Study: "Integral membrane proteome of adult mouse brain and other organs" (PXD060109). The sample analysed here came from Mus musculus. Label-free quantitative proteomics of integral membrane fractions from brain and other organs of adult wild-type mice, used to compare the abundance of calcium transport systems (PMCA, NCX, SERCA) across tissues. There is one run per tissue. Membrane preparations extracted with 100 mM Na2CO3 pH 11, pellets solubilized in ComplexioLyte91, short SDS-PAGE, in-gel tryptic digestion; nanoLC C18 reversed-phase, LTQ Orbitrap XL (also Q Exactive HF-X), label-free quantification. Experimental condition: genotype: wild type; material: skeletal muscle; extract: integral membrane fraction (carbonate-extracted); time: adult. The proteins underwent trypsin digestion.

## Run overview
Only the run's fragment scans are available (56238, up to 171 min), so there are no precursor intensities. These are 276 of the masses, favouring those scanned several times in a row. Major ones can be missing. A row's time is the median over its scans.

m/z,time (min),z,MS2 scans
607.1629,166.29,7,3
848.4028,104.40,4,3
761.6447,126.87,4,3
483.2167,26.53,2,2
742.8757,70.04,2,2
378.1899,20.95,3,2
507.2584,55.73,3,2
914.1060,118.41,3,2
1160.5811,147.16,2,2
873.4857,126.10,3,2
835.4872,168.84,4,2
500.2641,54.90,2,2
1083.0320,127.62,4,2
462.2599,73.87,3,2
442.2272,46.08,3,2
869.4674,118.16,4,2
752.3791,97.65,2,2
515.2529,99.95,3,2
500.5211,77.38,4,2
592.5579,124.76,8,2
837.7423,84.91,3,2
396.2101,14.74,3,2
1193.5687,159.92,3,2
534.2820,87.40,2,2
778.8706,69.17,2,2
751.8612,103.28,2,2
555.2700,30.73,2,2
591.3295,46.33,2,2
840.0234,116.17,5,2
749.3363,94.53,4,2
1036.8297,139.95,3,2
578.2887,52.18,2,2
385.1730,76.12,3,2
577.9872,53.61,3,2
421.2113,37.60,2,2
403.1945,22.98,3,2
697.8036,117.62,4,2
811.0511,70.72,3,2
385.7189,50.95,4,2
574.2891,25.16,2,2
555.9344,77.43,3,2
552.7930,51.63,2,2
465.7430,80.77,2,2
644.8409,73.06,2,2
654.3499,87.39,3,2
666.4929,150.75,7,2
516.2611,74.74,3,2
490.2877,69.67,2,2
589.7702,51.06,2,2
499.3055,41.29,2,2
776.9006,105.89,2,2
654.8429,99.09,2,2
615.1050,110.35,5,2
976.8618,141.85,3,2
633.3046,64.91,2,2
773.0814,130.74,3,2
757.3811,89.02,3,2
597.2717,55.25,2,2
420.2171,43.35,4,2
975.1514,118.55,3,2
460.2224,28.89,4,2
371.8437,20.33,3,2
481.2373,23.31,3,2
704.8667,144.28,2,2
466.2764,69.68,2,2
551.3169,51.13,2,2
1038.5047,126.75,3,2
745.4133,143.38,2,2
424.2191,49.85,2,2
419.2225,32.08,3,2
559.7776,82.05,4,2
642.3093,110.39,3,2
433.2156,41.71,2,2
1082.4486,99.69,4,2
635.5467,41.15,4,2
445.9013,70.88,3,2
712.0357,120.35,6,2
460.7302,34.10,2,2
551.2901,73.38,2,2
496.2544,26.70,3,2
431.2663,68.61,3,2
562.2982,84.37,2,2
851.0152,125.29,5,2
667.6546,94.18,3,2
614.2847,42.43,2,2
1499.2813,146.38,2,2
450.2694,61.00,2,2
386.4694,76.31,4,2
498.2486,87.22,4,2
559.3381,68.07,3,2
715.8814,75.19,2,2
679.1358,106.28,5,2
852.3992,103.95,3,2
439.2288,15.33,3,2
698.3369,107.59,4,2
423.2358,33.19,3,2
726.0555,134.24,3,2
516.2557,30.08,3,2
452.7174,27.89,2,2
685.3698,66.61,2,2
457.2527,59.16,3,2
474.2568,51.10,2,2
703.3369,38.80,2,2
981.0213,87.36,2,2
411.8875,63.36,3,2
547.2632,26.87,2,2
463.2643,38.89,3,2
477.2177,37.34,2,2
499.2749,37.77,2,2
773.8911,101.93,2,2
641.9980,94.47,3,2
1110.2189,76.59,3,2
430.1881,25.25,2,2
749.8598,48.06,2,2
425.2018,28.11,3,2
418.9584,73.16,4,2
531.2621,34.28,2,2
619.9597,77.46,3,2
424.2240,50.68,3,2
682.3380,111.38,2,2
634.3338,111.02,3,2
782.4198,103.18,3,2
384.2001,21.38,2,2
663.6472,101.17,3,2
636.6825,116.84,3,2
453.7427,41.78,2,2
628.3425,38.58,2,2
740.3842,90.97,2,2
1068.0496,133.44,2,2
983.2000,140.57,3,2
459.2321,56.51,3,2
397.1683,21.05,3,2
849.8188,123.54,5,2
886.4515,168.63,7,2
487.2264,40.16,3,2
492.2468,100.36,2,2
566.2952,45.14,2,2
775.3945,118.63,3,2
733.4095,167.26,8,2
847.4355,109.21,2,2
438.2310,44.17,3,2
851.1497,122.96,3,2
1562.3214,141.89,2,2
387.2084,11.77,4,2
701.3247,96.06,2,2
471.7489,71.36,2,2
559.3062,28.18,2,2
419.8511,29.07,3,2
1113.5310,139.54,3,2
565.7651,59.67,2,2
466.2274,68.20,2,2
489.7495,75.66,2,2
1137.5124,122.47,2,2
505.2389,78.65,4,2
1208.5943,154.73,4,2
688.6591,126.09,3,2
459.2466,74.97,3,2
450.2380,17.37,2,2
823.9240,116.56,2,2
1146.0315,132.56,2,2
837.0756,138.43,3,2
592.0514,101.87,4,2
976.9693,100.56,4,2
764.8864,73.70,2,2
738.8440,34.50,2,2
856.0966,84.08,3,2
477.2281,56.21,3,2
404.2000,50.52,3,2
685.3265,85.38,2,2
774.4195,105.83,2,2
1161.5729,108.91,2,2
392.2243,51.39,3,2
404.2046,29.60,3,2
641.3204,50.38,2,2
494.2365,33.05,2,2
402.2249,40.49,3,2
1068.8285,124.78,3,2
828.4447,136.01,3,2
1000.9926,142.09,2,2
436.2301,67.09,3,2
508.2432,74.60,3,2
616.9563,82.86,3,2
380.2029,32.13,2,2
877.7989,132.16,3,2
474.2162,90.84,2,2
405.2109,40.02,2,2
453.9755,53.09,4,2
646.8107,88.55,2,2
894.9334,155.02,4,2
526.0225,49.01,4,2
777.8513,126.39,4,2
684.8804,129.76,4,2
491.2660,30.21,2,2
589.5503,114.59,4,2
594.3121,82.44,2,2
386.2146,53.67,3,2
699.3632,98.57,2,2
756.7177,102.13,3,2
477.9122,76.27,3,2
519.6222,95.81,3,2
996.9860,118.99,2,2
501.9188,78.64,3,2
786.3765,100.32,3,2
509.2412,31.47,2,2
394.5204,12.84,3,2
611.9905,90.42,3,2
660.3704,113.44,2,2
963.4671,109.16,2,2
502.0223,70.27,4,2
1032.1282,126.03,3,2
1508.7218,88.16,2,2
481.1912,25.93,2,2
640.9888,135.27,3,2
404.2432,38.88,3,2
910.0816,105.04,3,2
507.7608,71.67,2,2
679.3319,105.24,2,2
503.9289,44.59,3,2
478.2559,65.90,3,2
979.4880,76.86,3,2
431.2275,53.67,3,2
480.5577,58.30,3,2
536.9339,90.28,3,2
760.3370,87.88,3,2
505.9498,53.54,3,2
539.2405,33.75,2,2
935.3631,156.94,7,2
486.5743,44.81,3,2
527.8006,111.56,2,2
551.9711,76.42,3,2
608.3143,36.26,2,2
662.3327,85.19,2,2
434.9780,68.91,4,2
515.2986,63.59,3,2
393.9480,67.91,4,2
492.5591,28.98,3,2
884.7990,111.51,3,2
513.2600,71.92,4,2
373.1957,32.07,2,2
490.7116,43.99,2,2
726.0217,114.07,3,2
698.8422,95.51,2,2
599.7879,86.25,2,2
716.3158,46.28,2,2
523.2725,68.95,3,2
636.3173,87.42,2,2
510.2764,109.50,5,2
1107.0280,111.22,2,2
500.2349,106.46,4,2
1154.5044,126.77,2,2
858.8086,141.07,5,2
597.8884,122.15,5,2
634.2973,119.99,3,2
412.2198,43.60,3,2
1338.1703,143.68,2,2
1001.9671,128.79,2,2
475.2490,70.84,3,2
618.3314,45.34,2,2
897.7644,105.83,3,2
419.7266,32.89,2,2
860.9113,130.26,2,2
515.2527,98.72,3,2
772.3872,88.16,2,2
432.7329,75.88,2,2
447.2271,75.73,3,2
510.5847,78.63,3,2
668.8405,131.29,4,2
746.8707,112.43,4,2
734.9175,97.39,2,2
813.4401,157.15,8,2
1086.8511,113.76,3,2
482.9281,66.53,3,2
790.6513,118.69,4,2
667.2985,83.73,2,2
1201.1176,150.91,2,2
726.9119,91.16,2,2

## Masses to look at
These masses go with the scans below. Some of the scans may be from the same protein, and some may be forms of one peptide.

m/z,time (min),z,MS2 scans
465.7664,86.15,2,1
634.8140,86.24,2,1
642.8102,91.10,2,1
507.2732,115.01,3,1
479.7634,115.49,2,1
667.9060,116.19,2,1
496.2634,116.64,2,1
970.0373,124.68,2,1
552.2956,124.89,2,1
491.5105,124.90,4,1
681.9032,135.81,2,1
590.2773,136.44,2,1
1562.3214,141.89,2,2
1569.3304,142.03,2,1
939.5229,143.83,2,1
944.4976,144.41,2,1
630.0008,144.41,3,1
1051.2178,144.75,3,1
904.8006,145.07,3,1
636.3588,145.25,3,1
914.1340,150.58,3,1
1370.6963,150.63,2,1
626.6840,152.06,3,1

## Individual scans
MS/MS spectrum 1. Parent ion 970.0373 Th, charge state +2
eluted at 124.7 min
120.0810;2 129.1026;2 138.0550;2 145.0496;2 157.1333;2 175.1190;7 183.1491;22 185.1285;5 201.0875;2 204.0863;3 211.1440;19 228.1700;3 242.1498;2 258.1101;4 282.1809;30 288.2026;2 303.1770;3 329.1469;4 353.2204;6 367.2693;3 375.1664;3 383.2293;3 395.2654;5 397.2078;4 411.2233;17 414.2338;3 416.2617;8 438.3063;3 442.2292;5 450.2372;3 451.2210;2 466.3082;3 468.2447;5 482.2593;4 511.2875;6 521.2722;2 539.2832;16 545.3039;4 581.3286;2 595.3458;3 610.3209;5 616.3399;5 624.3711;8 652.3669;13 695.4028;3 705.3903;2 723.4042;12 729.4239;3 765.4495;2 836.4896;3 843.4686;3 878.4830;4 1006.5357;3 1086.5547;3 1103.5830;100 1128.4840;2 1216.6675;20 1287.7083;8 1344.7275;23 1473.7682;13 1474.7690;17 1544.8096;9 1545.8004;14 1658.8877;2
Interpreted peaks:
a2 157.1333
y1 175.1190
int PL-28 183.1491
b2 185.1285
int AE 201.0875
int PL 211.1440
int LQ 242.1498
int AEG 258.1101
b3 282.1809
y2 303.1770
int AEGA 329.1469
int APLA 353.2204
a4 367.2693
int PYN 375.1664
b4 395.2654
int PLAE 411.2233
y3 416.2617
int AELQ 442.2292
int PLAEG 468.2447
int PLAEGA 539.2832
y4 545.3039
b6 595.3458
y5 616.3399
a7 624.3711
b7 652.3669
b8-18 705.3903
b8 723.4042
y6 729.4239
b9 836.4896
y7 843.4686
y8 1006.5357
y9-17 1086.5547
y9 1103.5830
y10 1216.6675
y11 1287.7083
y12 1344.7275
y13 1473.7682
y13 13C 1474.7690
y14 1544.8096
y14 13C 1545.8004
Sequences that fit:
  IAPLAEGALPYNLAELQR: firm, 99%

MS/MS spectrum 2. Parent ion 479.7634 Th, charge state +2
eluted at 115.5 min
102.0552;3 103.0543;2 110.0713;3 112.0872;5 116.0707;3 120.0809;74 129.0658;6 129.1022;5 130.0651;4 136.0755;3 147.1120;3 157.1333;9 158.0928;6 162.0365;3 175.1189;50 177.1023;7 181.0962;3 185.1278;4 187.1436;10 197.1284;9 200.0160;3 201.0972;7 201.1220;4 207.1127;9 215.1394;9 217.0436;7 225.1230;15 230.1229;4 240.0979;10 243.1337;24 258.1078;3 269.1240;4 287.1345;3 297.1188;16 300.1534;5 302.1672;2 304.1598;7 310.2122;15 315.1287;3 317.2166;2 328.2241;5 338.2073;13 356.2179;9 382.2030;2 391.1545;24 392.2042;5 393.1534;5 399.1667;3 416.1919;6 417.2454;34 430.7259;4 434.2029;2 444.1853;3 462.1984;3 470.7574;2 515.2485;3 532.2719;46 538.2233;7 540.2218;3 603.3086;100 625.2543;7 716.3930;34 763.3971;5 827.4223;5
Interpreted peaks:
imm(E) 102.0552
imm(R-17) 112.0872
int LA-28 157.1333
y1-17 158.0928
y1 175.1189
int LA 185.1278
a2 215.1394
b2-18 225.1230
b2 243.1337
y2-17 287.1345
int LAD 300.1534
y2 304.1598
a3 328.2241
b3-18 338.2073
b3 356.2179
y3 417.2454
prec-18(2+) 470.7574
y4-17 515.2485
y4 532.2719
y5 603.3086
y6 716.3930
Sequences that fit:
  [+27.9949]-LTLADIER: fair, 75%
  LT[+27.9949]LADIER: speculative, 15%
The fragments leave the site open.

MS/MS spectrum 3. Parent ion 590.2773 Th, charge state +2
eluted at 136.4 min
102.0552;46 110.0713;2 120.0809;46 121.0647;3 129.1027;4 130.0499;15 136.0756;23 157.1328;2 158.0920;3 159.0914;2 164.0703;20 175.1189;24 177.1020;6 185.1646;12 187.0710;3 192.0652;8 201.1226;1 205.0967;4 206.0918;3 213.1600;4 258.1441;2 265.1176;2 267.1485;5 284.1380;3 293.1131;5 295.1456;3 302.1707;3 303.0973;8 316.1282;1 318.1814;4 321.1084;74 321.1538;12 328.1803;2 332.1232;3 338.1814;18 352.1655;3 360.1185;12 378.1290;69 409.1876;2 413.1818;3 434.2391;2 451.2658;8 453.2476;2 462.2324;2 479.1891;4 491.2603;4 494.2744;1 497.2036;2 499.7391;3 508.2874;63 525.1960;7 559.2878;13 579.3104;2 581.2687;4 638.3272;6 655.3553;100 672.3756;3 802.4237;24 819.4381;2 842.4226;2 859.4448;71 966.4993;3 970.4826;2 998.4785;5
Interpreted peaks:
imm(E) 102.0552
imm(F) 120.0809
imm(Y) 136.0756
y1-17 158.0920
a1 164.0703
y1 175.1189
int GF-28 177.1020
int EG 187.0710
b1 192.0652
int GF 205.0967
int FF-28 267.1485
a2 293.1131
int FF 295.1456
b2-18 303.0973
int FGL 318.1814
b2 321.1084
y2-17 321.1538
y5(2+) 328.1803
y2 338.1814
int GFF 352.1655
b3-18 360.1185
b3 378.1290
int GFFG 409.1876
y3-17 434.2391
y3 451.2658
y4-17 491.2603
a4 497.2036
y4 508.2874
b4 525.1960
prec-18(2+) 581.2687
y5-17 638.3272
y5 655.3553
y6 802.4237
y7-17 842.4226
y7 859.4448
y8-18 970.4826
Sequences that fit:
  [+27.9949]-YEGFFGLYR: good, 90%

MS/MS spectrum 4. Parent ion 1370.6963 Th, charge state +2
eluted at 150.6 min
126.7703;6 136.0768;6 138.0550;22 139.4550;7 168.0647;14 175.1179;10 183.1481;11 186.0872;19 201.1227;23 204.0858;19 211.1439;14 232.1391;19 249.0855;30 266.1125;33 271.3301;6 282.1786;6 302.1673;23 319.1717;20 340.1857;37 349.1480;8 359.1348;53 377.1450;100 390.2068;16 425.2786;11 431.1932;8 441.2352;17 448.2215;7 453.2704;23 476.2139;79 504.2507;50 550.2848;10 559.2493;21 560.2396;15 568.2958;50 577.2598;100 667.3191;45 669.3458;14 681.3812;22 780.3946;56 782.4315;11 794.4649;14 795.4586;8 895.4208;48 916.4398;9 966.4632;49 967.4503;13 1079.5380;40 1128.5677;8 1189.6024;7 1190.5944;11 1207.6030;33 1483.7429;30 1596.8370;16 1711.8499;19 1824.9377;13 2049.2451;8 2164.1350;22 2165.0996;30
Interpreted peaks:
imm(Y) 136.0768
y1 175.1179
int PL-28 183.1481
int GQ 186.0872
int VT 201.1227
int PL 211.1439
y2 232.1391
b2 249.0855
y3 319.1717
int PLE 340.1857
a3 349.1480
b3-18 359.1348
b3 377.1450
y4 390.2068
int TPLE 441.2352
int PLEI 453.2704
b4 476.2139
y5 504.2507
b5-18 559.2493
b5-17 560.2396
int PLEID 568.2958
b5 577.2598
y6 667.3191
int PLEIDI 681.3812
y7 780.3946
y8 895.4208
b8 916.4398
y9 966.4632
y10 1079.5380
y11-18 1189.6024
y11-17 1190.5944
y11 1207.6030
y13 1483.7429
y14 1596.8370
y15 1711.8499
y16 1824.9377
y19 2164.1350
Sequences that fit:
  [+27.9949]-YGQVTPLEIDILYQLADLYNASGR: good, 90%

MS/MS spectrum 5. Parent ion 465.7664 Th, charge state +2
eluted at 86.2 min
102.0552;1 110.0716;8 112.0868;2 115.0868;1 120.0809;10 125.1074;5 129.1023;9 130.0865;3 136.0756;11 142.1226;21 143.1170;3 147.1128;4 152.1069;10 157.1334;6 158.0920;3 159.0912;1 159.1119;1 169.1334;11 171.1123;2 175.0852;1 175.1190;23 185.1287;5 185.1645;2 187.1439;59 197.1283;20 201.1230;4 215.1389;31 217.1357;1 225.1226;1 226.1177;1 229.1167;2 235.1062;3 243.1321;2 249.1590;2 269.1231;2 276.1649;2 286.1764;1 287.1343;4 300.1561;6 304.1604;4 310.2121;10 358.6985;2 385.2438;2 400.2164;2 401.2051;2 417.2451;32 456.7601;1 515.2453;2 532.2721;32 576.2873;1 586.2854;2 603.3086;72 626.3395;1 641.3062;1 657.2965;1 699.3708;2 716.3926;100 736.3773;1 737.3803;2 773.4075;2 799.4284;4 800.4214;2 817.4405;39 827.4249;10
Interpreted peaks:
imm(E) 102.0552
imm(R-17) 112.0868
int LA-28 157.1334
y1-17 158.0920
y1 175.1190
int LA 185.1287
a2 187.1439
b2-18 197.1283
int DI-28 201.1230
b2 215.1389
int IE-18 225.1226
int DI 229.1167
int IE 243.1321
int TLA 286.1764
y2-17 287.1343
int LAD 300.1561
y2 304.1604
b3-18 310.2121
y6(2+) 358.6985
y3-17 400.2164
int TLAD 401.2051
y3 417.2451
prec-18(2+) 456.7601
y4-17 515.2453
y4 532.2721
y5-17 586.2854
y5 603.3086
y6-17 699.3708
y6 716.3926
y7-18 799.4284
y7-17 800.4214
y7 817.4405
Sequences that fit:
  LTLADIER: firm, 99%

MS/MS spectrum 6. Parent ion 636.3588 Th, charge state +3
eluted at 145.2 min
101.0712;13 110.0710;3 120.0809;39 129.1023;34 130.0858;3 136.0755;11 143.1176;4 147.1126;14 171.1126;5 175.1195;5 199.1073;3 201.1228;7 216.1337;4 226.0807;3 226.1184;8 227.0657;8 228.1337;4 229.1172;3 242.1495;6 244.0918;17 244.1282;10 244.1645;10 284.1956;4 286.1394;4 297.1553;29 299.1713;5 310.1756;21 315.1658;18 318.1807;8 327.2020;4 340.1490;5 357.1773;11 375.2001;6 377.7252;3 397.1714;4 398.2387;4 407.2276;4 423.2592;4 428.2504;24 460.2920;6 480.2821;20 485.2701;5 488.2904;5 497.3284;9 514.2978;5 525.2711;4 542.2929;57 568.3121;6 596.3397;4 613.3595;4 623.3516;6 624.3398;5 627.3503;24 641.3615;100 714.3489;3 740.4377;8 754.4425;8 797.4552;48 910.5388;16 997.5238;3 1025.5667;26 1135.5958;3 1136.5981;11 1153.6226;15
Interpreted peaks:
imm(Q) 101.0712
imm(F) 120.0809
a1 129.1023
y1-17 130.0858
imm(Y) 136.0755
int LG-28 143.1176
y1 147.1126
int LG 171.1126
int DL-28 201.1228
a2 216.1337
b2-18 226.1184
int LN 228.1337
int DL 229.1172
int LQ 242.1495
int QD 244.0918
b2 244.1282
int LGL 284.1956
int DLG 286.1394
b3-18 297.1553
int ALN 299.1713
y2 310.1756
b3 315.1658
int GLF 318.1807
int LNV 327.2020
int LQD 357.1773
int GLFG 375.2001
int ALNV 398.2387
y3 423.2592
b4 428.2504
y4 480.2821
a5 514.2978
b5-17 525.2711
b5 542.2929
y10-18(2+) 568.3121
b6-18 623.3516
b6-17 624.3398
y5 627.3503
b6 641.3615
y6 740.4377
b7 754.4425
y7 797.4552
y8 910.5388
b9 997.5238
y9 1025.5667
y10-17 1136.5981
y10 1153.6226
Sequences that fit:
  [+57.0215]-VSALNVLQDLGLFGLYK: fair, 70%
  none of these: speculative, 30%

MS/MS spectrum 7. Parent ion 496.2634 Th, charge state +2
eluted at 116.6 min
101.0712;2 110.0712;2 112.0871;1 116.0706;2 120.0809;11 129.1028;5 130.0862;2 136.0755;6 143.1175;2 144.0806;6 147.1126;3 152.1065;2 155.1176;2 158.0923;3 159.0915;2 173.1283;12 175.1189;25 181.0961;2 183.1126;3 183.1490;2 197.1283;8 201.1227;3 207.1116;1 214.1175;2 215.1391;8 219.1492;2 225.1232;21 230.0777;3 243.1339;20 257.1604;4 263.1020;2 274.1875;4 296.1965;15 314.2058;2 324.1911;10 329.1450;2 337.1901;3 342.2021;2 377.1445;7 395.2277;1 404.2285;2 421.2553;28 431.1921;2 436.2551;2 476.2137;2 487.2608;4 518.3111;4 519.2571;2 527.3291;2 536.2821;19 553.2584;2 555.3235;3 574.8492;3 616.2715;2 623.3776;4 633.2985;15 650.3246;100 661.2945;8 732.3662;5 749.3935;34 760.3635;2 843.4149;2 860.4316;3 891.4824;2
Interpreted peaks:
imm(R-17) 112.0871
imm(F) 120.0809
y1-17 158.0923
int TV-28 173.1283
y1 175.1189
int TV-18 183.1126
int TV 201.1227
int VN 214.1175
a2 215.1391
b2-18 225.1232
int ND 230.0777
b2 243.1339
y2-17 257.1604
int DF 263.1020
y2 274.1875
a3 314.2058
b3-18 324.1911
int VND 329.1450
b3 342.2021
int NDF 377.1445
y3-17 404.2285
y3 421.2553
int VNDF 476.2137
prec-18(2+) 487.2608
y4-17 519.2571
y4 536.2821
b5-18 553.2584
y5-17 633.2985
y5 650.3246
y6-17 732.3662
y6 749.3935
Sequences that fit:
  [+27.9949]-LTVNDFVR: fair, 65%
  LT[+27.9949]VNDFVR: speculative, 20%
The fragments leave the site open.

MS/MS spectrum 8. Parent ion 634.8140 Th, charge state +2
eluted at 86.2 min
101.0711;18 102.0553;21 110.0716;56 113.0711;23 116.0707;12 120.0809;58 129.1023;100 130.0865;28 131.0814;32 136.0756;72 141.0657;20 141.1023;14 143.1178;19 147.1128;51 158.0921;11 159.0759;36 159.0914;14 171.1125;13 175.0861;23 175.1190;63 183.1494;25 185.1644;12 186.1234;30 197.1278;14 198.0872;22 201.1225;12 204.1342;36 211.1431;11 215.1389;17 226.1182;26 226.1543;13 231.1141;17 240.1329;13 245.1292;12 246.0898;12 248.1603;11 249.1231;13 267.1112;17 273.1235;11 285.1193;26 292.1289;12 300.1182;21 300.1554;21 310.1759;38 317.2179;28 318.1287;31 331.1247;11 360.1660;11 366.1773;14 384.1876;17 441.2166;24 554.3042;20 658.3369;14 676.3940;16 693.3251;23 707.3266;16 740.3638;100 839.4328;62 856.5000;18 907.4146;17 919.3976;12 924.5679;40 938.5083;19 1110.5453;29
Interpreted peaks:
imm(E) 102.0553
y1-18 129.1023
y1-17 130.0865
a2 131.0814
imm(Y) 136.0756
b2-18 141.0657
y1 147.1128
b2 159.0759
b3-18 198.0872
int GEL 300.1554
y2 310.1759
b4 331.1247
y3 441.2166
y4 554.3042
y6 740.3638
y7 839.4328
y8 938.5083
y10 1110.5453
Sequences that fit:
  GTGS[+27.9949]VVGELMYK: good, 90%

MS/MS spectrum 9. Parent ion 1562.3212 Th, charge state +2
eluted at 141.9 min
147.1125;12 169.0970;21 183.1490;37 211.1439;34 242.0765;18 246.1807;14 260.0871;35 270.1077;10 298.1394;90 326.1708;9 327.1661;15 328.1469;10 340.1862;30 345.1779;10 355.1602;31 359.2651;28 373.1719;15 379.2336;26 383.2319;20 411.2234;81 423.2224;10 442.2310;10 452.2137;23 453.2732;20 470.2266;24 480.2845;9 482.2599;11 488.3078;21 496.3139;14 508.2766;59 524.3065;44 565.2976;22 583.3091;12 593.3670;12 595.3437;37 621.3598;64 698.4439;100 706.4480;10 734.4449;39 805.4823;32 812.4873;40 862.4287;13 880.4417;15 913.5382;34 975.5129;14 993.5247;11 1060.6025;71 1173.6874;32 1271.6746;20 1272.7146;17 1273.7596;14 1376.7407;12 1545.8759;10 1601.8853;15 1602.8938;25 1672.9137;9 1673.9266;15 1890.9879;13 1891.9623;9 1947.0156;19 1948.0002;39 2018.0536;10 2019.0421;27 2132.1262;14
Interpreted peaks:
y1 147.1125
b3-18 242.0765
y2 246.1807
b3 260.0871
int PAE 298.1394
int PLE 340.1862
a4 345.1779
b4-18 355.1602
y3 359.2651
b4 373.1719
int PLPA 379.2336
int LPAE 411.2234
a5 442.2310
b5-18 452.2137
int PLEI 453.2732
b5 470.2266
y4 488.3078
int PLPAE 508.2766
int PAEIL 524.3065
b6-18 565.2976
b6 583.3091
int PAEILA 595.3437
int PLPAEI 621.3598
y6 698.4439
y7 812.4873
b9-18 862.4287
b9 880.4417
y8 913.5382
b10-18 975.5129
b10 993.5247
y9 1060.6025
y10 1173.6874
y15 1601.8853
y15 13C 1602.8938
y16 1672.9137
y16 13C 1673.9266
y19 1947.0156
y20 2018.0536
Sequences that fit:
  DGSIPLPAEILAGGC[+57.0215]AGGSQVIFTNPLEIVK: firm, 99%

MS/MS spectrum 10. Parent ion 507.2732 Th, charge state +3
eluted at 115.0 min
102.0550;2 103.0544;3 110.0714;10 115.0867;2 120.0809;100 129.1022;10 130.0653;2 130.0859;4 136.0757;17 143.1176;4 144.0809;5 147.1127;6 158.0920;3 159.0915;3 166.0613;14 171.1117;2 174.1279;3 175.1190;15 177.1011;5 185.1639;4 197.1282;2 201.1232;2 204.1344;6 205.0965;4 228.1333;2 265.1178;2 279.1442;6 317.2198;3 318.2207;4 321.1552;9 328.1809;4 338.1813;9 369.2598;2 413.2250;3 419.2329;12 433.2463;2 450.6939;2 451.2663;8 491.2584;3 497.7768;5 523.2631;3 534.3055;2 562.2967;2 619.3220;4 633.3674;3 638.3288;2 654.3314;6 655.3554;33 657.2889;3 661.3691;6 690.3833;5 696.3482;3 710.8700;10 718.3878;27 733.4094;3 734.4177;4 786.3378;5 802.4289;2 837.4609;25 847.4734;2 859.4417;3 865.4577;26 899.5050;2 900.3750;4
Relative to scan 3, the neutral mass is about 340.26 Da heavier. Shared peaks include that scan's y1, y2, y3, y5, y5(2+), y6 and y7. Moved by the same mass: that scan's b2 to 661.3691 (b5 here), b3 to 718.3878 (b6 here), b4 to 865.4577 (b7 here).
Interpreted peaks:
imm(E) 102.0550
imm(F) 120.0809
imm(Y) 136.0757
int GL-28 143.1176
y1-17 158.0920
int GL 171.1117
y1 175.1190
int GF-28 177.1011
a2 185.1639
int GF 205.0965
y2-17 321.1552
y5(2+) 328.1809
y2 338.1813
b3 369.2598
y3 451.2663
y4-17 491.2584
int LRYE 562.2967
a5 633.3674
y5-17 638.3288
y10(2+) 654.3314
y5 655.3554
b5 661.3691
y11(2+) 710.8700
b6 718.3878
y6 802.4289
a7 837.4609
y7 859.4417
b7 865.4577
Sequences that fit:
  VLRYEGFFGLYR: firm, 99%

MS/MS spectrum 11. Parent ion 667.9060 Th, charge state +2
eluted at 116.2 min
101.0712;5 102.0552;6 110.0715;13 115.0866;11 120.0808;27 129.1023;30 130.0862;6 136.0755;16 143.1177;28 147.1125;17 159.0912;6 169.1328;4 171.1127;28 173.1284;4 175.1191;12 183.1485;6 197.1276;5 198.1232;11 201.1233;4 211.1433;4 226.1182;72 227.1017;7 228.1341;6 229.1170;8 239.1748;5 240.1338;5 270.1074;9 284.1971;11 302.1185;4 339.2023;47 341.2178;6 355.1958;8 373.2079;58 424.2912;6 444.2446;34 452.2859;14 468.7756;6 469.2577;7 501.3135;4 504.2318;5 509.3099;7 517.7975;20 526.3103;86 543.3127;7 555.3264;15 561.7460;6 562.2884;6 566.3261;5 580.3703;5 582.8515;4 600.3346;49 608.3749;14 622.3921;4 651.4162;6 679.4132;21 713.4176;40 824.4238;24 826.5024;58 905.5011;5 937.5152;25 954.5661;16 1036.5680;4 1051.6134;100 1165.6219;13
Interpreted peaks:
imm(Q) 101.0712
imm(E) 102.0552
y1-18 129.1023
y1-17 130.0862
a2 143.1177
y1 147.1125
b2 171.1127
int IP-28 183.1485
int PQ-28 198.1232
int IP 211.1433
int PQ 226.1182
int PE 227.1017
int GVA 228.1341
b3 284.1971
int IPQ 339.2023
int IGVA 341.2178
y3-18 355.1958
y3 373.2079
y4 444.2446
int LIPQ 452.2859
y9-18(2+) 468.7756
b5 509.3099
y10-17(2+) 517.7975
y10(2+) 526.3103
y5 543.3127
y11(2+) 582.8515
y6 600.3346
int PQLIGV 608.3749
b6 622.3921
y7 713.4176
y8 826.5024
y9 954.5661
y10 1051.6134
Sequences that fit:
  GLIPQLIGVAPEK: tentative, 50%
  GLLPQLLGVAPEK: tentative, 50%
Mass alone cannot separate the I and L versions.

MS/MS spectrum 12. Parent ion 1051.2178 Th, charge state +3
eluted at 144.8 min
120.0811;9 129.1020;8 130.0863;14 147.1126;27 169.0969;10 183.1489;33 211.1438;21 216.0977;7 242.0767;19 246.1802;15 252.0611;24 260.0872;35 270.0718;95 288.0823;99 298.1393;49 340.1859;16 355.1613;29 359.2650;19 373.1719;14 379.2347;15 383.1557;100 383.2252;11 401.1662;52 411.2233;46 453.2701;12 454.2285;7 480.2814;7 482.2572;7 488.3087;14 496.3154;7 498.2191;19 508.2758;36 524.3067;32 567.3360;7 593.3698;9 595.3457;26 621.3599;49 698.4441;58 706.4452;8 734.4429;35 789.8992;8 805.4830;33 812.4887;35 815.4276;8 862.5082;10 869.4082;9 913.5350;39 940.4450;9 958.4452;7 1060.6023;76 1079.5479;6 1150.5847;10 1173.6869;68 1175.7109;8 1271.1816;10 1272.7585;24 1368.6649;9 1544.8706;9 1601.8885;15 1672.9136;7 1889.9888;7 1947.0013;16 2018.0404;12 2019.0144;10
Against scan 9, the neutral mass is about 28.00 Da heavier. Shared peaks include that scan's y7, y8, y9, y10, y15, y16, y19 and y20. Moved by the same mass: scan 9's b3 to 288.0823, b4 to 401.1662, b5 to 498.2191.
Interpreted peaks:
imm(F) 120.0811
y1-18 129.1020
y1-17 130.0863
y1 147.1126
int PA 169.0969
int IP-28 183.1489
int IP 211.1438
int SQ 216.0977
y2 246.1802
a3 260.0872
b3-18 270.0718
b3 288.0823
int PAE 298.1393
int PLE 340.1859
y3 359.2650
a4 373.1719
int PLPA 379.2347
b4-18 383.1557
b4 401.1662
int LPAE 411.2233
int PLEI 453.2701
int NPLE 454.2285
y4 488.3087
b5 498.2191
int PLPAE 508.2758
int PAEIL 524.3067
int PAEILA 595.3457
int PLPAEI 621.3599
y6 698.4441
y7 812.4887
y8 913.5350
y9 1060.6023
y10 1173.6869
y25(2+) 1271.1816
y11 1272.7585
y14 1544.8706
y15 1601.8885
y16 1672.9136
y18 1889.9888
y19 1947.0013
y20 2018.0404
Sequences that fit:
  [+27.9949]-DGSIPLPAEILAGGC[+57.0215]AGGSQVIFTNPLEIVK: tentative, 50%
  DGS[+27.9949]IPLPAEILAGGC[+57.0215]AGGSQVIFTNPLEIVK: speculative, 30%
  none of these: speculative, 20%
The fragments leave the site open.

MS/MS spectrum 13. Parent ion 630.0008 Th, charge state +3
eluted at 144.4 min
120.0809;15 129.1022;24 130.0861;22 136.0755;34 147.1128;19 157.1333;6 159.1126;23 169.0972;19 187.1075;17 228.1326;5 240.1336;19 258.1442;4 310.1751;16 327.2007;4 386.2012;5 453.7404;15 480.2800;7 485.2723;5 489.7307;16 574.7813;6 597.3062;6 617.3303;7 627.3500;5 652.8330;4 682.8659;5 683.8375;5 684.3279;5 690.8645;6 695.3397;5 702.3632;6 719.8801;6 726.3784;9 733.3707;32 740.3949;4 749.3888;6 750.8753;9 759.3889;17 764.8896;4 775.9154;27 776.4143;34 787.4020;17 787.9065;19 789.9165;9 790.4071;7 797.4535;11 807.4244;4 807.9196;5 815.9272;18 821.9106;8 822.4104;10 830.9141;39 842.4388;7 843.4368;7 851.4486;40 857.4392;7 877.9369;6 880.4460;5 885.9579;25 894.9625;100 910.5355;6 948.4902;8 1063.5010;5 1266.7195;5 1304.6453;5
Interpreted peaks:
imm(F) 120.0809
y1-18 129.1022
y1-17 130.0861
imm(Y) 136.0755
y1 147.1128
a2 159.1126
b2-18 169.0972
b2 187.1075
int LN 228.1326
b3-18 240.1336
b3 258.1442
y2 310.1751
int LNV 327.2007
int SALN 386.2012
y4 480.2800
b5 485.2723
y5 627.3500
y11(2+) 652.8330
y12(2+) 702.3632
y13-17(2+) 750.8753
y13(2+) 759.3889
y7 797.4535
y14-17(2+) 807.4244
y14-17(2+) 13C 807.9196
y14(2+) 815.9272
y15-18(2+) 842.4388
y15(2+) 851.4486
y16-18(2+) 885.9579
y16(2+) 894.9625
y8 910.5355
y9 1063.5010
y11 1304.6453
Sequences that fit:
  VSALNVLQDLGLFGLYK, carrying a calcium ion in place of two protons (+37.947 Da) at an undetermined site: good, 90%

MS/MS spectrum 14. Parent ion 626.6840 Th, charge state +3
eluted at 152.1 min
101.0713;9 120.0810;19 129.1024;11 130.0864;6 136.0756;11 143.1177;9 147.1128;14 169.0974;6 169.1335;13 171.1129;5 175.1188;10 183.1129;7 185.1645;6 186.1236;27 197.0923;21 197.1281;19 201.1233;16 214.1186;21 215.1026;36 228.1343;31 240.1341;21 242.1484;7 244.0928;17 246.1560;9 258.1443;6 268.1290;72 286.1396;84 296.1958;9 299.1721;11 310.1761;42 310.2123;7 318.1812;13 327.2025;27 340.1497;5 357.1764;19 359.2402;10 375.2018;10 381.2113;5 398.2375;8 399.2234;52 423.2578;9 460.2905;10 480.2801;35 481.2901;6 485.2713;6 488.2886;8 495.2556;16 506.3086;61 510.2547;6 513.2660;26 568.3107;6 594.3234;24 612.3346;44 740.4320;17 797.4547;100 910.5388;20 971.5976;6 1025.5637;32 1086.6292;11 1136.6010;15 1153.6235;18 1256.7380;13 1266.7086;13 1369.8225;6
Compared with scan 13, the neutral mass is about 9.95 Da lighter. Shared peaks include scan 13's y1, y2, y4, y7 and y8.
Interpreted peaks:
imm(Q) 101.0713
imm(F) 120.0810
y1-18 129.1024
y1-17 130.0864
imm(Y) 136.0756
int LG-28 143.1177
y1 147.1128
int LG 171.1129
int NV-28 186.1236
b2-18 197.0923
int NV 214.1186
b2 215.1026
int LN 228.1343
int LQ 242.1484
int QD 244.0928
a3 258.1443
b3-18 268.1290
b3 286.1396
int ALN 299.1721
y2 310.1761
int GLF 318.1812
int LNV 327.2025
int LQD 357.1764
int GLFG 375.2018
b4-18 381.2113
int ALNV 398.2375
b4 399.2234
y3 423.2578
y4 480.2801
a5 485.2713
b5-18 495.2556
b5 513.2660
y10-18(2+) 568.3107
b6-18 594.3234
b6 612.3346
y6 740.4320
y7 797.4547
y8 910.5388
y9 1025.5637
y10-17 1136.6010
y10 1153.6235
y11 1266.7086
Sequences that fit:
  [+27.9949]-VSALNVLQDLGLFGLYK: fair, 80%
  VS[+27.9949]ALNVLQDLGLFGLYK: speculative, 10%
The fragments leave the site open.

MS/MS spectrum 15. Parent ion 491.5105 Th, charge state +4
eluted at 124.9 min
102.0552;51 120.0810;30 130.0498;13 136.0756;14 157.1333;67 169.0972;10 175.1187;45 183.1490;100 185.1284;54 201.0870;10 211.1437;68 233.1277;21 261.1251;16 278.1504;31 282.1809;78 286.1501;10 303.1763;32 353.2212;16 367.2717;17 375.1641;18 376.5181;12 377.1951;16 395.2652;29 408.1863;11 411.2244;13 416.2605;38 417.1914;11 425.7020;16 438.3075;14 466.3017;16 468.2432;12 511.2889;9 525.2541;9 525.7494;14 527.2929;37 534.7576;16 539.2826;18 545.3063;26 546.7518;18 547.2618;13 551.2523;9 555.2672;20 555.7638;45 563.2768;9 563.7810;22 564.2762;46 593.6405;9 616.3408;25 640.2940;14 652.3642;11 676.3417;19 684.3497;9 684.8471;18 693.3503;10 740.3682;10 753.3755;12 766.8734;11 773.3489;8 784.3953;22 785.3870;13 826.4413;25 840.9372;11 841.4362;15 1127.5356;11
Against scan 1, the neutral mass is about 23.95 Da heavier. The peaks in common include that scan's b2, b3, b4, b7, y1, y2 and y3. Moved by the same mass: that scan's y5 to 640.2940, y6 to 753.3755, y9 to 1127.5356.
Interpreted peaks:
imm(E) 102.0552
imm(Y) 136.0756
a2 157.1333
int AP 169.0972
y1 175.1187
int PL-28 183.1490
b2 185.1284
int AE 201.0870
int PL 211.1437
int PY-28 233.1277
int PY 261.1251
b3 282.1809
y2-17 286.1501
y2 303.1763
a4 367.2717
int PYN 375.1641
y6(2+) 377.1951
b4 395.2652
int PLAE 411.2244
y3 416.2605
y7-17(2+) 425.7020
a5 438.3075
b5 466.3017
int PLAEG 468.2432
int PLAEGA 539.2826
y4-18 551.2523
y9-18(2+) 555.2672
y9-17(2+) 555.7638
y9(2+) 564.2762
y5 640.2940
b7 652.3642
y12(2+) 684.8471
y13-18(2+) 740.3682
y6 753.3755
y15(2+) 841.4362
y9 1127.5356
Sequences that fit:
  IAPLAEGALPYNLAELQR + an aluminium ion in place of three protons (+23.958 Da) (site open): good, 90%

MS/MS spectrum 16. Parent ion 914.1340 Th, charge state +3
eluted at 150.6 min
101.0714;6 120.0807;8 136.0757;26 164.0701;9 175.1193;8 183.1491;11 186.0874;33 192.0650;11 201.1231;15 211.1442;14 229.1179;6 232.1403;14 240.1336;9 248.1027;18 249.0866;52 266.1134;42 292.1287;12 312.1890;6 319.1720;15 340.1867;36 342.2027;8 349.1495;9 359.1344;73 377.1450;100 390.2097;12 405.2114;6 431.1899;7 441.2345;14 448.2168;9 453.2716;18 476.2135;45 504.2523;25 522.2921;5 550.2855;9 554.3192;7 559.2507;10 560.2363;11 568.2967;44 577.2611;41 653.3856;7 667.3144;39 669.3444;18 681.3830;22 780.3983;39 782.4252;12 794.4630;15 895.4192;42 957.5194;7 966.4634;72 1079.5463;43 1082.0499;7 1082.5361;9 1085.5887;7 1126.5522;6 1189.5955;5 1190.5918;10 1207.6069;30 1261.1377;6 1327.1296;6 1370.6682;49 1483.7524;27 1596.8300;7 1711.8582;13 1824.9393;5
The same neutral mass as scan 4, in a different charge state and at about the same time. The peaks in common include scan 4's y8, y9, y10, y11, y13, y14, y15 and y16.
Interpreted peaks:
imm(Q) 101.0714
imm(Y) 136.0757
a1 164.0701
y1 175.1193
int PL-28 183.1491
int GQ 186.0874
b1 192.0650
int VT 201.1231
int PL 211.1442
int ID 229.1179
y2 232.1403
b2 249.0866
int YQ 292.1287
int TPL 312.1890
y3 319.1720
int PLE 340.1867
int IDI 342.2027
a3 349.1495
b3-18 359.1344
b3 377.1450
y4 390.2097
int LYQ 405.2114
int TPLE 441.2345
y8(2+) 448.2168
int PLEI 453.2716
b4 476.2135
y5 504.2523
b5-18 559.2507
b5-17 560.2363
int PLEID 568.2967
b5 577.2611
y6 667.3144
int PLEIDI 681.3830
y7 780.3983
y8 895.4192
y9 966.4634
y10 1079.5463
y11-18 1189.5955
y11 1207.6069
y12 1370.6682
y13 1483.7524
y14 1596.8300
y15 1711.8582
y16 1824.9393
Sequences that fit:
  [+27.9949]-YGQVTPLEIDILYQLADLYNASGR: good, 90%

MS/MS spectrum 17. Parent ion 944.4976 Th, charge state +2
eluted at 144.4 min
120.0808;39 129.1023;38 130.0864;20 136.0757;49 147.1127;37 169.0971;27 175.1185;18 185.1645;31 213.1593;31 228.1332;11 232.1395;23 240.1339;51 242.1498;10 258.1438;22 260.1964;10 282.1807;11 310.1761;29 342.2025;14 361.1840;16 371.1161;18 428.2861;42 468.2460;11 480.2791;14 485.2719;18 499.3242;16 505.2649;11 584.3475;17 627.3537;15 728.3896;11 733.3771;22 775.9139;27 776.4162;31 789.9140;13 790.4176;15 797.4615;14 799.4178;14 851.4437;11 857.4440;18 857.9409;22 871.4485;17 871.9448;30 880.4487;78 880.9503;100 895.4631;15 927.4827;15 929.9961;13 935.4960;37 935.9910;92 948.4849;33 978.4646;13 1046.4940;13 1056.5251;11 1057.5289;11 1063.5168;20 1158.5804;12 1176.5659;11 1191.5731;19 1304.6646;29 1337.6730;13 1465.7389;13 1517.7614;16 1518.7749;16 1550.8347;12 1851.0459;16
Same neutral mass as scan 13, at another charge and at about the same time. Shared peaks include that scan's y1, y2, y4, y5, y7, y9, y11 and y15(2+).
Interpreted peaks:
imm(F) 120.0808
y1-18 129.1023
y1-17 130.0864
imm(Y) 136.0757
y1 147.1127
b2-18 169.0971
int VL-28 185.1645
int VL 213.1593
int LN 228.1332
b3-18 240.1339
int LQ 242.1498
b3 258.1438
y2 310.1761
b5-17 468.2460
y4 480.2791
b5 485.2719
b6 584.3475
y5 627.3537
y7 797.4615
y15(2+) 851.4437
prec-18(2+) 935.4960
prec-17(2+) 935.9910
b9 978.4646
y9-17 1046.4940
y9 1063.5168
y10 1191.5731
y11 1304.6646
b14 1465.7389
y13 1517.7614
y13 13C 1518.7749
Sequences that fit:
  VSALNVLQDLGLFGLYK plus a calcium ion in place of two protons (+37.947 Da), site not determined: good, 90%

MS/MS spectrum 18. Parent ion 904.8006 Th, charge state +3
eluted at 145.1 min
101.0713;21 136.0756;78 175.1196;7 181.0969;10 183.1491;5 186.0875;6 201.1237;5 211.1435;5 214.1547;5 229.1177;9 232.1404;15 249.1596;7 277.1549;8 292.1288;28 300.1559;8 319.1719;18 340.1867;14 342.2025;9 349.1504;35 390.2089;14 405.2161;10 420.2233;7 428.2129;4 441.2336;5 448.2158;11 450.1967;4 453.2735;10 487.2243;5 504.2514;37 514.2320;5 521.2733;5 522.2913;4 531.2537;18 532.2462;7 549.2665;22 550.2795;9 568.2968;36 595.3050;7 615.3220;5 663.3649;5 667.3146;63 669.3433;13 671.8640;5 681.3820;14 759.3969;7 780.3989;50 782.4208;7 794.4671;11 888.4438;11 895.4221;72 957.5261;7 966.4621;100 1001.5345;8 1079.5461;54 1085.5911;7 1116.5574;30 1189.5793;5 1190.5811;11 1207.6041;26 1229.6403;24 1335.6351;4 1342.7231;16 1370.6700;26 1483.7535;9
Compared with scan 4, the neutral mass is about 28.00 Da lighter. Recurring here: that scan's y5, y6, y7, y8, y9, y10, y11 and y13. Moved by the same mass: that scan's b3 to 349.1504, b4 to 448.2158, b5 to 549.2665, b8 to 888.4438.
Interpreted peaks:
imm(Q) 101.0713
imm(Y) 136.0756
y1 175.1196
int PL-28 183.1491
int GQ 186.0875
int VT 201.1237
int PL 211.1435
int ID 229.1177
y2 232.1404
int LY-28 249.1596
int LY 277.1549
int YQ 292.1288
int LAD 300.1559
y3 319.1719
int PLE 340.1867
int IDI 342.2025
b3 349.1504
y4 390.2089
a4 420.2233
int QLAD 428.2129
int TPLE 441.2336
b4 448.2158
int PLEI 453.2735
y5-17 487.2243
y5 504.2514
a5 521.2733
b5-18 531.2537
b5 549.2665
int PLEID 568.2968
y11-18(2+) 595.3050
y6 667.3146
int PLEIDI 681.3820
b7 759.3969
y7 780.3989
b8 888.4438
y8 895.4221
y9 966.4621
b9 1001.5345
y10 1079.5461
b10 1116.5574
y11-17 1190.5811
y11 1207.6041
b11 1229.6403
b12 1342.7231
y12 1370.6700
y13 1483.7535
Sequences that fit:
  YGQVTPLEIDILYQLADLYNASGR: firm, 99%

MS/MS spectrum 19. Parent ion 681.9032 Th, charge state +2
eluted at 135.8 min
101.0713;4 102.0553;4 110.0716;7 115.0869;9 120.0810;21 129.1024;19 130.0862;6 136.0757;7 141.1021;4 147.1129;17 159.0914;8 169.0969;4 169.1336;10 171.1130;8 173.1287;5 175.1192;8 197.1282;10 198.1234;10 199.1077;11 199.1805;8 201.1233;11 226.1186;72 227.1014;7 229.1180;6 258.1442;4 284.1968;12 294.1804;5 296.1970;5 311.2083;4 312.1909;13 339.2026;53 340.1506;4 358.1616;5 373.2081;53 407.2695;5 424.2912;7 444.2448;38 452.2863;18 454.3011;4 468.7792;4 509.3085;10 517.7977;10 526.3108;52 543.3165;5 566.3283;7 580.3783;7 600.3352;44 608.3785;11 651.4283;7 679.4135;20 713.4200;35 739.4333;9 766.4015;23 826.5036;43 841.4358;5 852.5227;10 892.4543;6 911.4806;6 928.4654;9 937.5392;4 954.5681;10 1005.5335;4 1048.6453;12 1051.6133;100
Interpreted peaks:
imm(Q) 101.0713
imm(E) 102.0553
y1-18 129.1024
y1-17 130.0862
int AP-28 141.1021
y1 147.1129
int AP 169.0969
a2 171.1130
int PQ-28 198.1234
b2 199.1077
int PQ 226.1186
int PE 227.1014
y2-18 258.1442
a3 284.1968
b3-18 294.1804
b3 312.1909
int IPQ 339.2026
y3 373.2081
y4 444.2448
int LIPQ 452.2863
y9-18(2+) 468.7792
int PQLIG 509.3085
y10-17(2+) 517.7977
y10(2+) 526.3108
y5 543.3165
y6 600.3352
int PQLIGV 608.3785
y7 713.4200
y8 826.5036
y9-17 937.5392
y9 954.5681
y10 1051.6133
Sequences that fit:
  [+27.9949]-GLIPQLIGVAPEK: tentative, 60%
  [+27.9949]-GLLPQLLGVAPEK: speculative, 15%
  none of these: speculative, 25%
Mass alone cannot separate the I and L versions.

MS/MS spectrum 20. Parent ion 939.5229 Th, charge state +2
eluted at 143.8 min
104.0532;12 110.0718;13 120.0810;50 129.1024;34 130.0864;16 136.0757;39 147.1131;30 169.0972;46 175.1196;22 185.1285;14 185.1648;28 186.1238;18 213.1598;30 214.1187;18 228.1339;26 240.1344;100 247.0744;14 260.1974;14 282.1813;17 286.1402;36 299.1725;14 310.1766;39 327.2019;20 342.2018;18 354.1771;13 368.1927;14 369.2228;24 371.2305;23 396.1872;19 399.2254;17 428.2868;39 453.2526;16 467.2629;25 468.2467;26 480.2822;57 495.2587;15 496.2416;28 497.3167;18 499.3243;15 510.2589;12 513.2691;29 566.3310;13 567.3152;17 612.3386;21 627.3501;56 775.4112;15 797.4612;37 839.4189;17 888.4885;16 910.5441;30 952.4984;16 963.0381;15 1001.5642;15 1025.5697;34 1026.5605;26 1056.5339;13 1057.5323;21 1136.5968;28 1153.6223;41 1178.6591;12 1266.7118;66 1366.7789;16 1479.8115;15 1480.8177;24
Interpreted peaks:
imm(F) 120.0810
y1-18 129.1024
y1-17 130.0864
imm(Y) 136.0757
y1 147.1131
int AL 185.1285
int VL-28 185.1648
int NV-28 186.1238
int VL 213.1598
int NV 214.1187
int LN 228.1339
b3 286.1402
int ALN 299.1725
y2 310.1766
int LNV 327.2019
a4 371.2305
b4 399.2254
y4 480.2822
b5-18 495.2587
b5-17 496.2416
b5 513.2691
b6 612.3386
y5 627.3501
y7 797.4612
y8 910.5441
y9 1025.5697
y10-17 1136.5968
y10 1153.6223
y11 1266.7118
y13 1479.8115
y13 13C 1480.8177
Sequences that fit:
  [+27.9949]-VSALNVLQDLGLFGLYK: speculative, 30%
  VS[+27.9949]ALNVLQDLGLFGLYK: speculative, 20%
  none of these: tentative, 50%
The fragments leave the site open.

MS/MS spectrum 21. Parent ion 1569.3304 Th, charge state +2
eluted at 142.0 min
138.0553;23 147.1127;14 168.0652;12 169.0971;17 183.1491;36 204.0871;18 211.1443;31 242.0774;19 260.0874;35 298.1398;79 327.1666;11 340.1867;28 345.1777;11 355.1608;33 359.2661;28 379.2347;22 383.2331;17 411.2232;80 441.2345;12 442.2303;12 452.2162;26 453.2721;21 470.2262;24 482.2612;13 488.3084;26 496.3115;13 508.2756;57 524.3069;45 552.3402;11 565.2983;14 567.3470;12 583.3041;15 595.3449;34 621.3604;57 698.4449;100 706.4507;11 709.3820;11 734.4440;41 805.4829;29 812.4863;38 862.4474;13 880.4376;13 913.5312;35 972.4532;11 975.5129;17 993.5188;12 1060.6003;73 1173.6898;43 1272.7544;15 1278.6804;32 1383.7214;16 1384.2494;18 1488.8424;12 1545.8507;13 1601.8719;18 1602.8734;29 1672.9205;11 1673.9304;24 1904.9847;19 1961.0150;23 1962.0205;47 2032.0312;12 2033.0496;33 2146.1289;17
Compared with scan 9, the neutral mass is about 14.02 Da heavier. Recurring here: scan 9's y4, y6, y7, y8, y9, y10, y15 and y16. Moved by the same mass: that scan's y19 to 1961.0150, y20 to 2032.0312.
Interpreted peaks:
y1 147.1127
b3-18 242.0774
b3 260.0874
int PAE 298.1398
int PLE 340.1867
b4-18 355.1608
y3 359.2661
int PLPA 379.2347
int LPAE 411.2232
a5 442.2303
b5-18 452.2162
int PLEI 453.2721
b5 470.2262
y4 488.3084
int PLPAE 508.2756
int PAEIL 524.3069
int PLEIV 552.3402
b6-18 565.2983
b6 583.3041
int PAEILA 595.3449
int PLPAEI 621.3604
y6 698.4449
y7 812.4863
b9 880.4376
y8 913.5312
b10-18 975.5129
b10 993.5188
y9 1060.6003
y10 1173.6898
y11 1272.7544
y15 1601.8719
y15 13C 1602.8734
y16 1672.9205
y19 1961.0150
y19 13C 1962.0205
y20 2032.0312
Sequences that fit:
  DGSIPLPAEILAGGC[+71.0371]AGGSQVIFTNPLEIVK: fair, 70%
  none of these: speculative, 30%

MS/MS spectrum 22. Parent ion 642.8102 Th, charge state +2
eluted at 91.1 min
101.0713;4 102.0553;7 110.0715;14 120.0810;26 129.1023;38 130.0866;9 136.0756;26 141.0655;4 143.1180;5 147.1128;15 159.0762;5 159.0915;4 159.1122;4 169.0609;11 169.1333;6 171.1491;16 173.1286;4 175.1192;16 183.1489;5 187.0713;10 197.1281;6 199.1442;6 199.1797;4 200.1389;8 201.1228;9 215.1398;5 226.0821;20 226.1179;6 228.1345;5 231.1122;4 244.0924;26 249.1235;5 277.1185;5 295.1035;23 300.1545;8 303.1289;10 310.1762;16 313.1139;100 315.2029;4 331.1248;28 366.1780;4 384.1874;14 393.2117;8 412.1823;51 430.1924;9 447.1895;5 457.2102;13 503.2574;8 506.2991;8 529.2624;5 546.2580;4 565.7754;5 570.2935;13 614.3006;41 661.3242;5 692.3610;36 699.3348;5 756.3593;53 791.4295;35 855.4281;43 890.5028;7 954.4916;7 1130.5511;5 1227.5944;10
Against scan 8, this peptide measures about 15.99 Da heavier. Recurring here: that scan's b4, y1 and y2. Shifted by that mass: scan 8's y3 to 457.2102, y4 to 570.2935, y6 to 756.3593, y7 to 855.4281, y8 to 954.4916.
Interpreted peaks:
imm(E) 102.0553
y1-18 129.1023
y1-17 130.0866
imm(Y) 136.0756
y1 147.1128
a2 159.0762
b2-18 169.0609
int VV-28 171.1491
b2 187.0713
int VV 199.1442
b3-18 226.0821
b3 244.0924
int GEL 300.1545
a4 303.1289
y2 310.1762
b4-18 313.1139
b4 331.1248
y3-64 393.2117
b5-18 412.1823
b5 430.1924
int GELM[+15.9949] 447.1895
y3 457.2102
y4-64 506.2991
b6 529.2624
y4 570.2935
y6-64 692.3610
y5 699.3348
y6 756.3593
y7-64 791.4295
y7 855.4281
y8-64 890.5028
y8 954.4916
Sequences that fit:
  [+27.9949]-GTGSVVGELM[+15.9949]YK: fair, 80%
  GT[+27.9949]GSVVGELM[+15.9949]YK: speculative, 10%
The fragments leave the site open.

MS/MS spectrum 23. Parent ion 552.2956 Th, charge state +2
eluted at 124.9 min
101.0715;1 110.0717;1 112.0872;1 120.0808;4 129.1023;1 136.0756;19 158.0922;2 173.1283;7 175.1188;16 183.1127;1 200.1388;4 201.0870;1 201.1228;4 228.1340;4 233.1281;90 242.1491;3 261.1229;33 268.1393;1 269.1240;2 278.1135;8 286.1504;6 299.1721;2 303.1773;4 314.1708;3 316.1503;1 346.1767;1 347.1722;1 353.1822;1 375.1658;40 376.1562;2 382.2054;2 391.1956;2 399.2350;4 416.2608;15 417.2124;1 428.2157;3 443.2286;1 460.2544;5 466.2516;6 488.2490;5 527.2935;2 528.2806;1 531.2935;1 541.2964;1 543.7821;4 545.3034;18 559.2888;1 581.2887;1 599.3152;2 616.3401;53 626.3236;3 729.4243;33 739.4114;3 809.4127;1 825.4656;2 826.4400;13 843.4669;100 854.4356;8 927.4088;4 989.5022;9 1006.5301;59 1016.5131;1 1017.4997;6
Against scan 1, the neutral mass is about 835.48 Da lighter. Recurring here: scan 1's y1, y2, y3, y4, y5, y6, y7 and y8.
Interpreted peaks:
imm(Q) 101.0715
imm(R-17) 112.0872
imm(Y) 136.0756
y1-17 158.0922
y1 175.1188
int NL-28 200.1388
int AE 201.0870
int NL 228.1340
a2 233.1281
int LQ 242.1491
b2 261.1229
int YN 278.1135
y2-17 286.1504
int NLA 299.1721
y2 303.1773
int LAE 314.1708
a3 347.1722
b3 375.1658
int YNL 391.1956
y3-17 399.2350
y3 416.2608
int NLAE 428.2157
a4 460.2544
b4 488.2490
y4-18 527.2935
y4-17 528.2806
a5 531.2935
prec-17(2+) 543.7821
y4 545.3034
b5 559.2888
y5-17 599.3152
y5 616.3401
y6 729.4243
y7-17 826.4400
y7 843.4669
y8-17 989.5022
y8 1006.5301
Sequences that fit:
  PYNLAELQR: firm, 99%

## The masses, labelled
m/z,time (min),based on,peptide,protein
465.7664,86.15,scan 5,LTLADIER,Slc25a12
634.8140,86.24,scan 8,GTGS[+27.9949]VVGELMYK,Slc25a12
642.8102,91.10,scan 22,[+27.9949]-GTGSVVGELM[+15.9949]YK (site uncertain),Slc25a12
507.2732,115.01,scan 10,VLRYEGFFGLYR,Slc25a12 (or a close relative)
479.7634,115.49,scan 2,[+27.9949]-LTLADIER (site uncertain),Slc25a12
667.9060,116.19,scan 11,GLIPQLIGVAPEK (I or L uncertain),Slc25a12 (or a close relative)
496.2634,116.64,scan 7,[+27.9949]-LTVNDFVR (site uncertain),Slc25a12 (or a close relative)
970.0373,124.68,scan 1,IAPLAEGALPYNLAELQR,Slc25a12
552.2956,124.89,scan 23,PYNLAELQR,Slc25a12
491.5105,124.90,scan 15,"IAPLAEGALPYNLAELQR and an aluminium ion in place of three protons (+23.958 Da), position not fixed by the fragments",Slc25a12
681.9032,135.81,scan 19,[+27.9949]-GLIPQLIGVAPEK (uncertain),"Slc25a12 (or a close relative), if the peptide is right"
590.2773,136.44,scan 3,[+27.9949]-YEGFFGLYR,Slc25a12 (or a close relative)
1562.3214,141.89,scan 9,DGSIPLPAEILAGGC[+57.0215]AGGSQVIFTNPLEIVK,Slc25a12
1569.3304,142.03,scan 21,DGSIPLPAEILAGGC[+71.0371]AGGSQVIFTNPLEIVK (uncertain),"Slc25a12, if the peptide is right"
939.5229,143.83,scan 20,[+27.9949]-VSALNVLQDLGLFGLYK (only a guess),"Slc25a12, if the peptide is right"
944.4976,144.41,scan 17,VSALNVLQDLGLFGLYK with a calcium ion in place of two protons (+37.947 Da); the site is not settled,Slc25a12
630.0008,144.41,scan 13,"VSALNVLQDLGLFGLYK and a calcium ion in place of two protons (+37.947 Da), position not fixed by the fragments",Slc25a12
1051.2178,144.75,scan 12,[+27.9949]-DGSIPLPAEILAGGC[+57.0215]AGGSQVIFTNPLEIVK (uncertain),"Slc25a12, if the peptide is right"
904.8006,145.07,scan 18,YGQVTPLEIDILYQLADLYNASGR,Slc25a12
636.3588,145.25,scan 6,[+57.0215]-VSALNVLQDLGLFGLYK (uncertain),"Slc25a12, if the peptide is right"
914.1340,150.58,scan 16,[+27.9949]-YGQVTPLEIDILYQLADLYNASGR,Slc25a12
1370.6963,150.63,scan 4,[+27.9949]-YGQVTPLEIDILYQLADLYNASGR,Slc25a12
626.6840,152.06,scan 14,[+27.9949]-VSALNVLQDLGLFGLYK (site uncertain),Slc25a12

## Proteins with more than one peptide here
- Scans 1, 2, 3, 4, 5, 7, 8, 9, 10, 11, 13, 14, 15, 16, 17, 18, 22 and 23: 11 peptides of Electrogenic aspartate/glutamate antiporter SLC25A12, mitochondrial (Slc25a12, Q8BH59). These scans cover residues 260-309, 359-370, 379-403, 407-414, 421-451 and 466-482 of its 677 residues. 4 of the peptides could also come from a close relative. Scans 6, 12, 19, 20 and 21 may belong here too.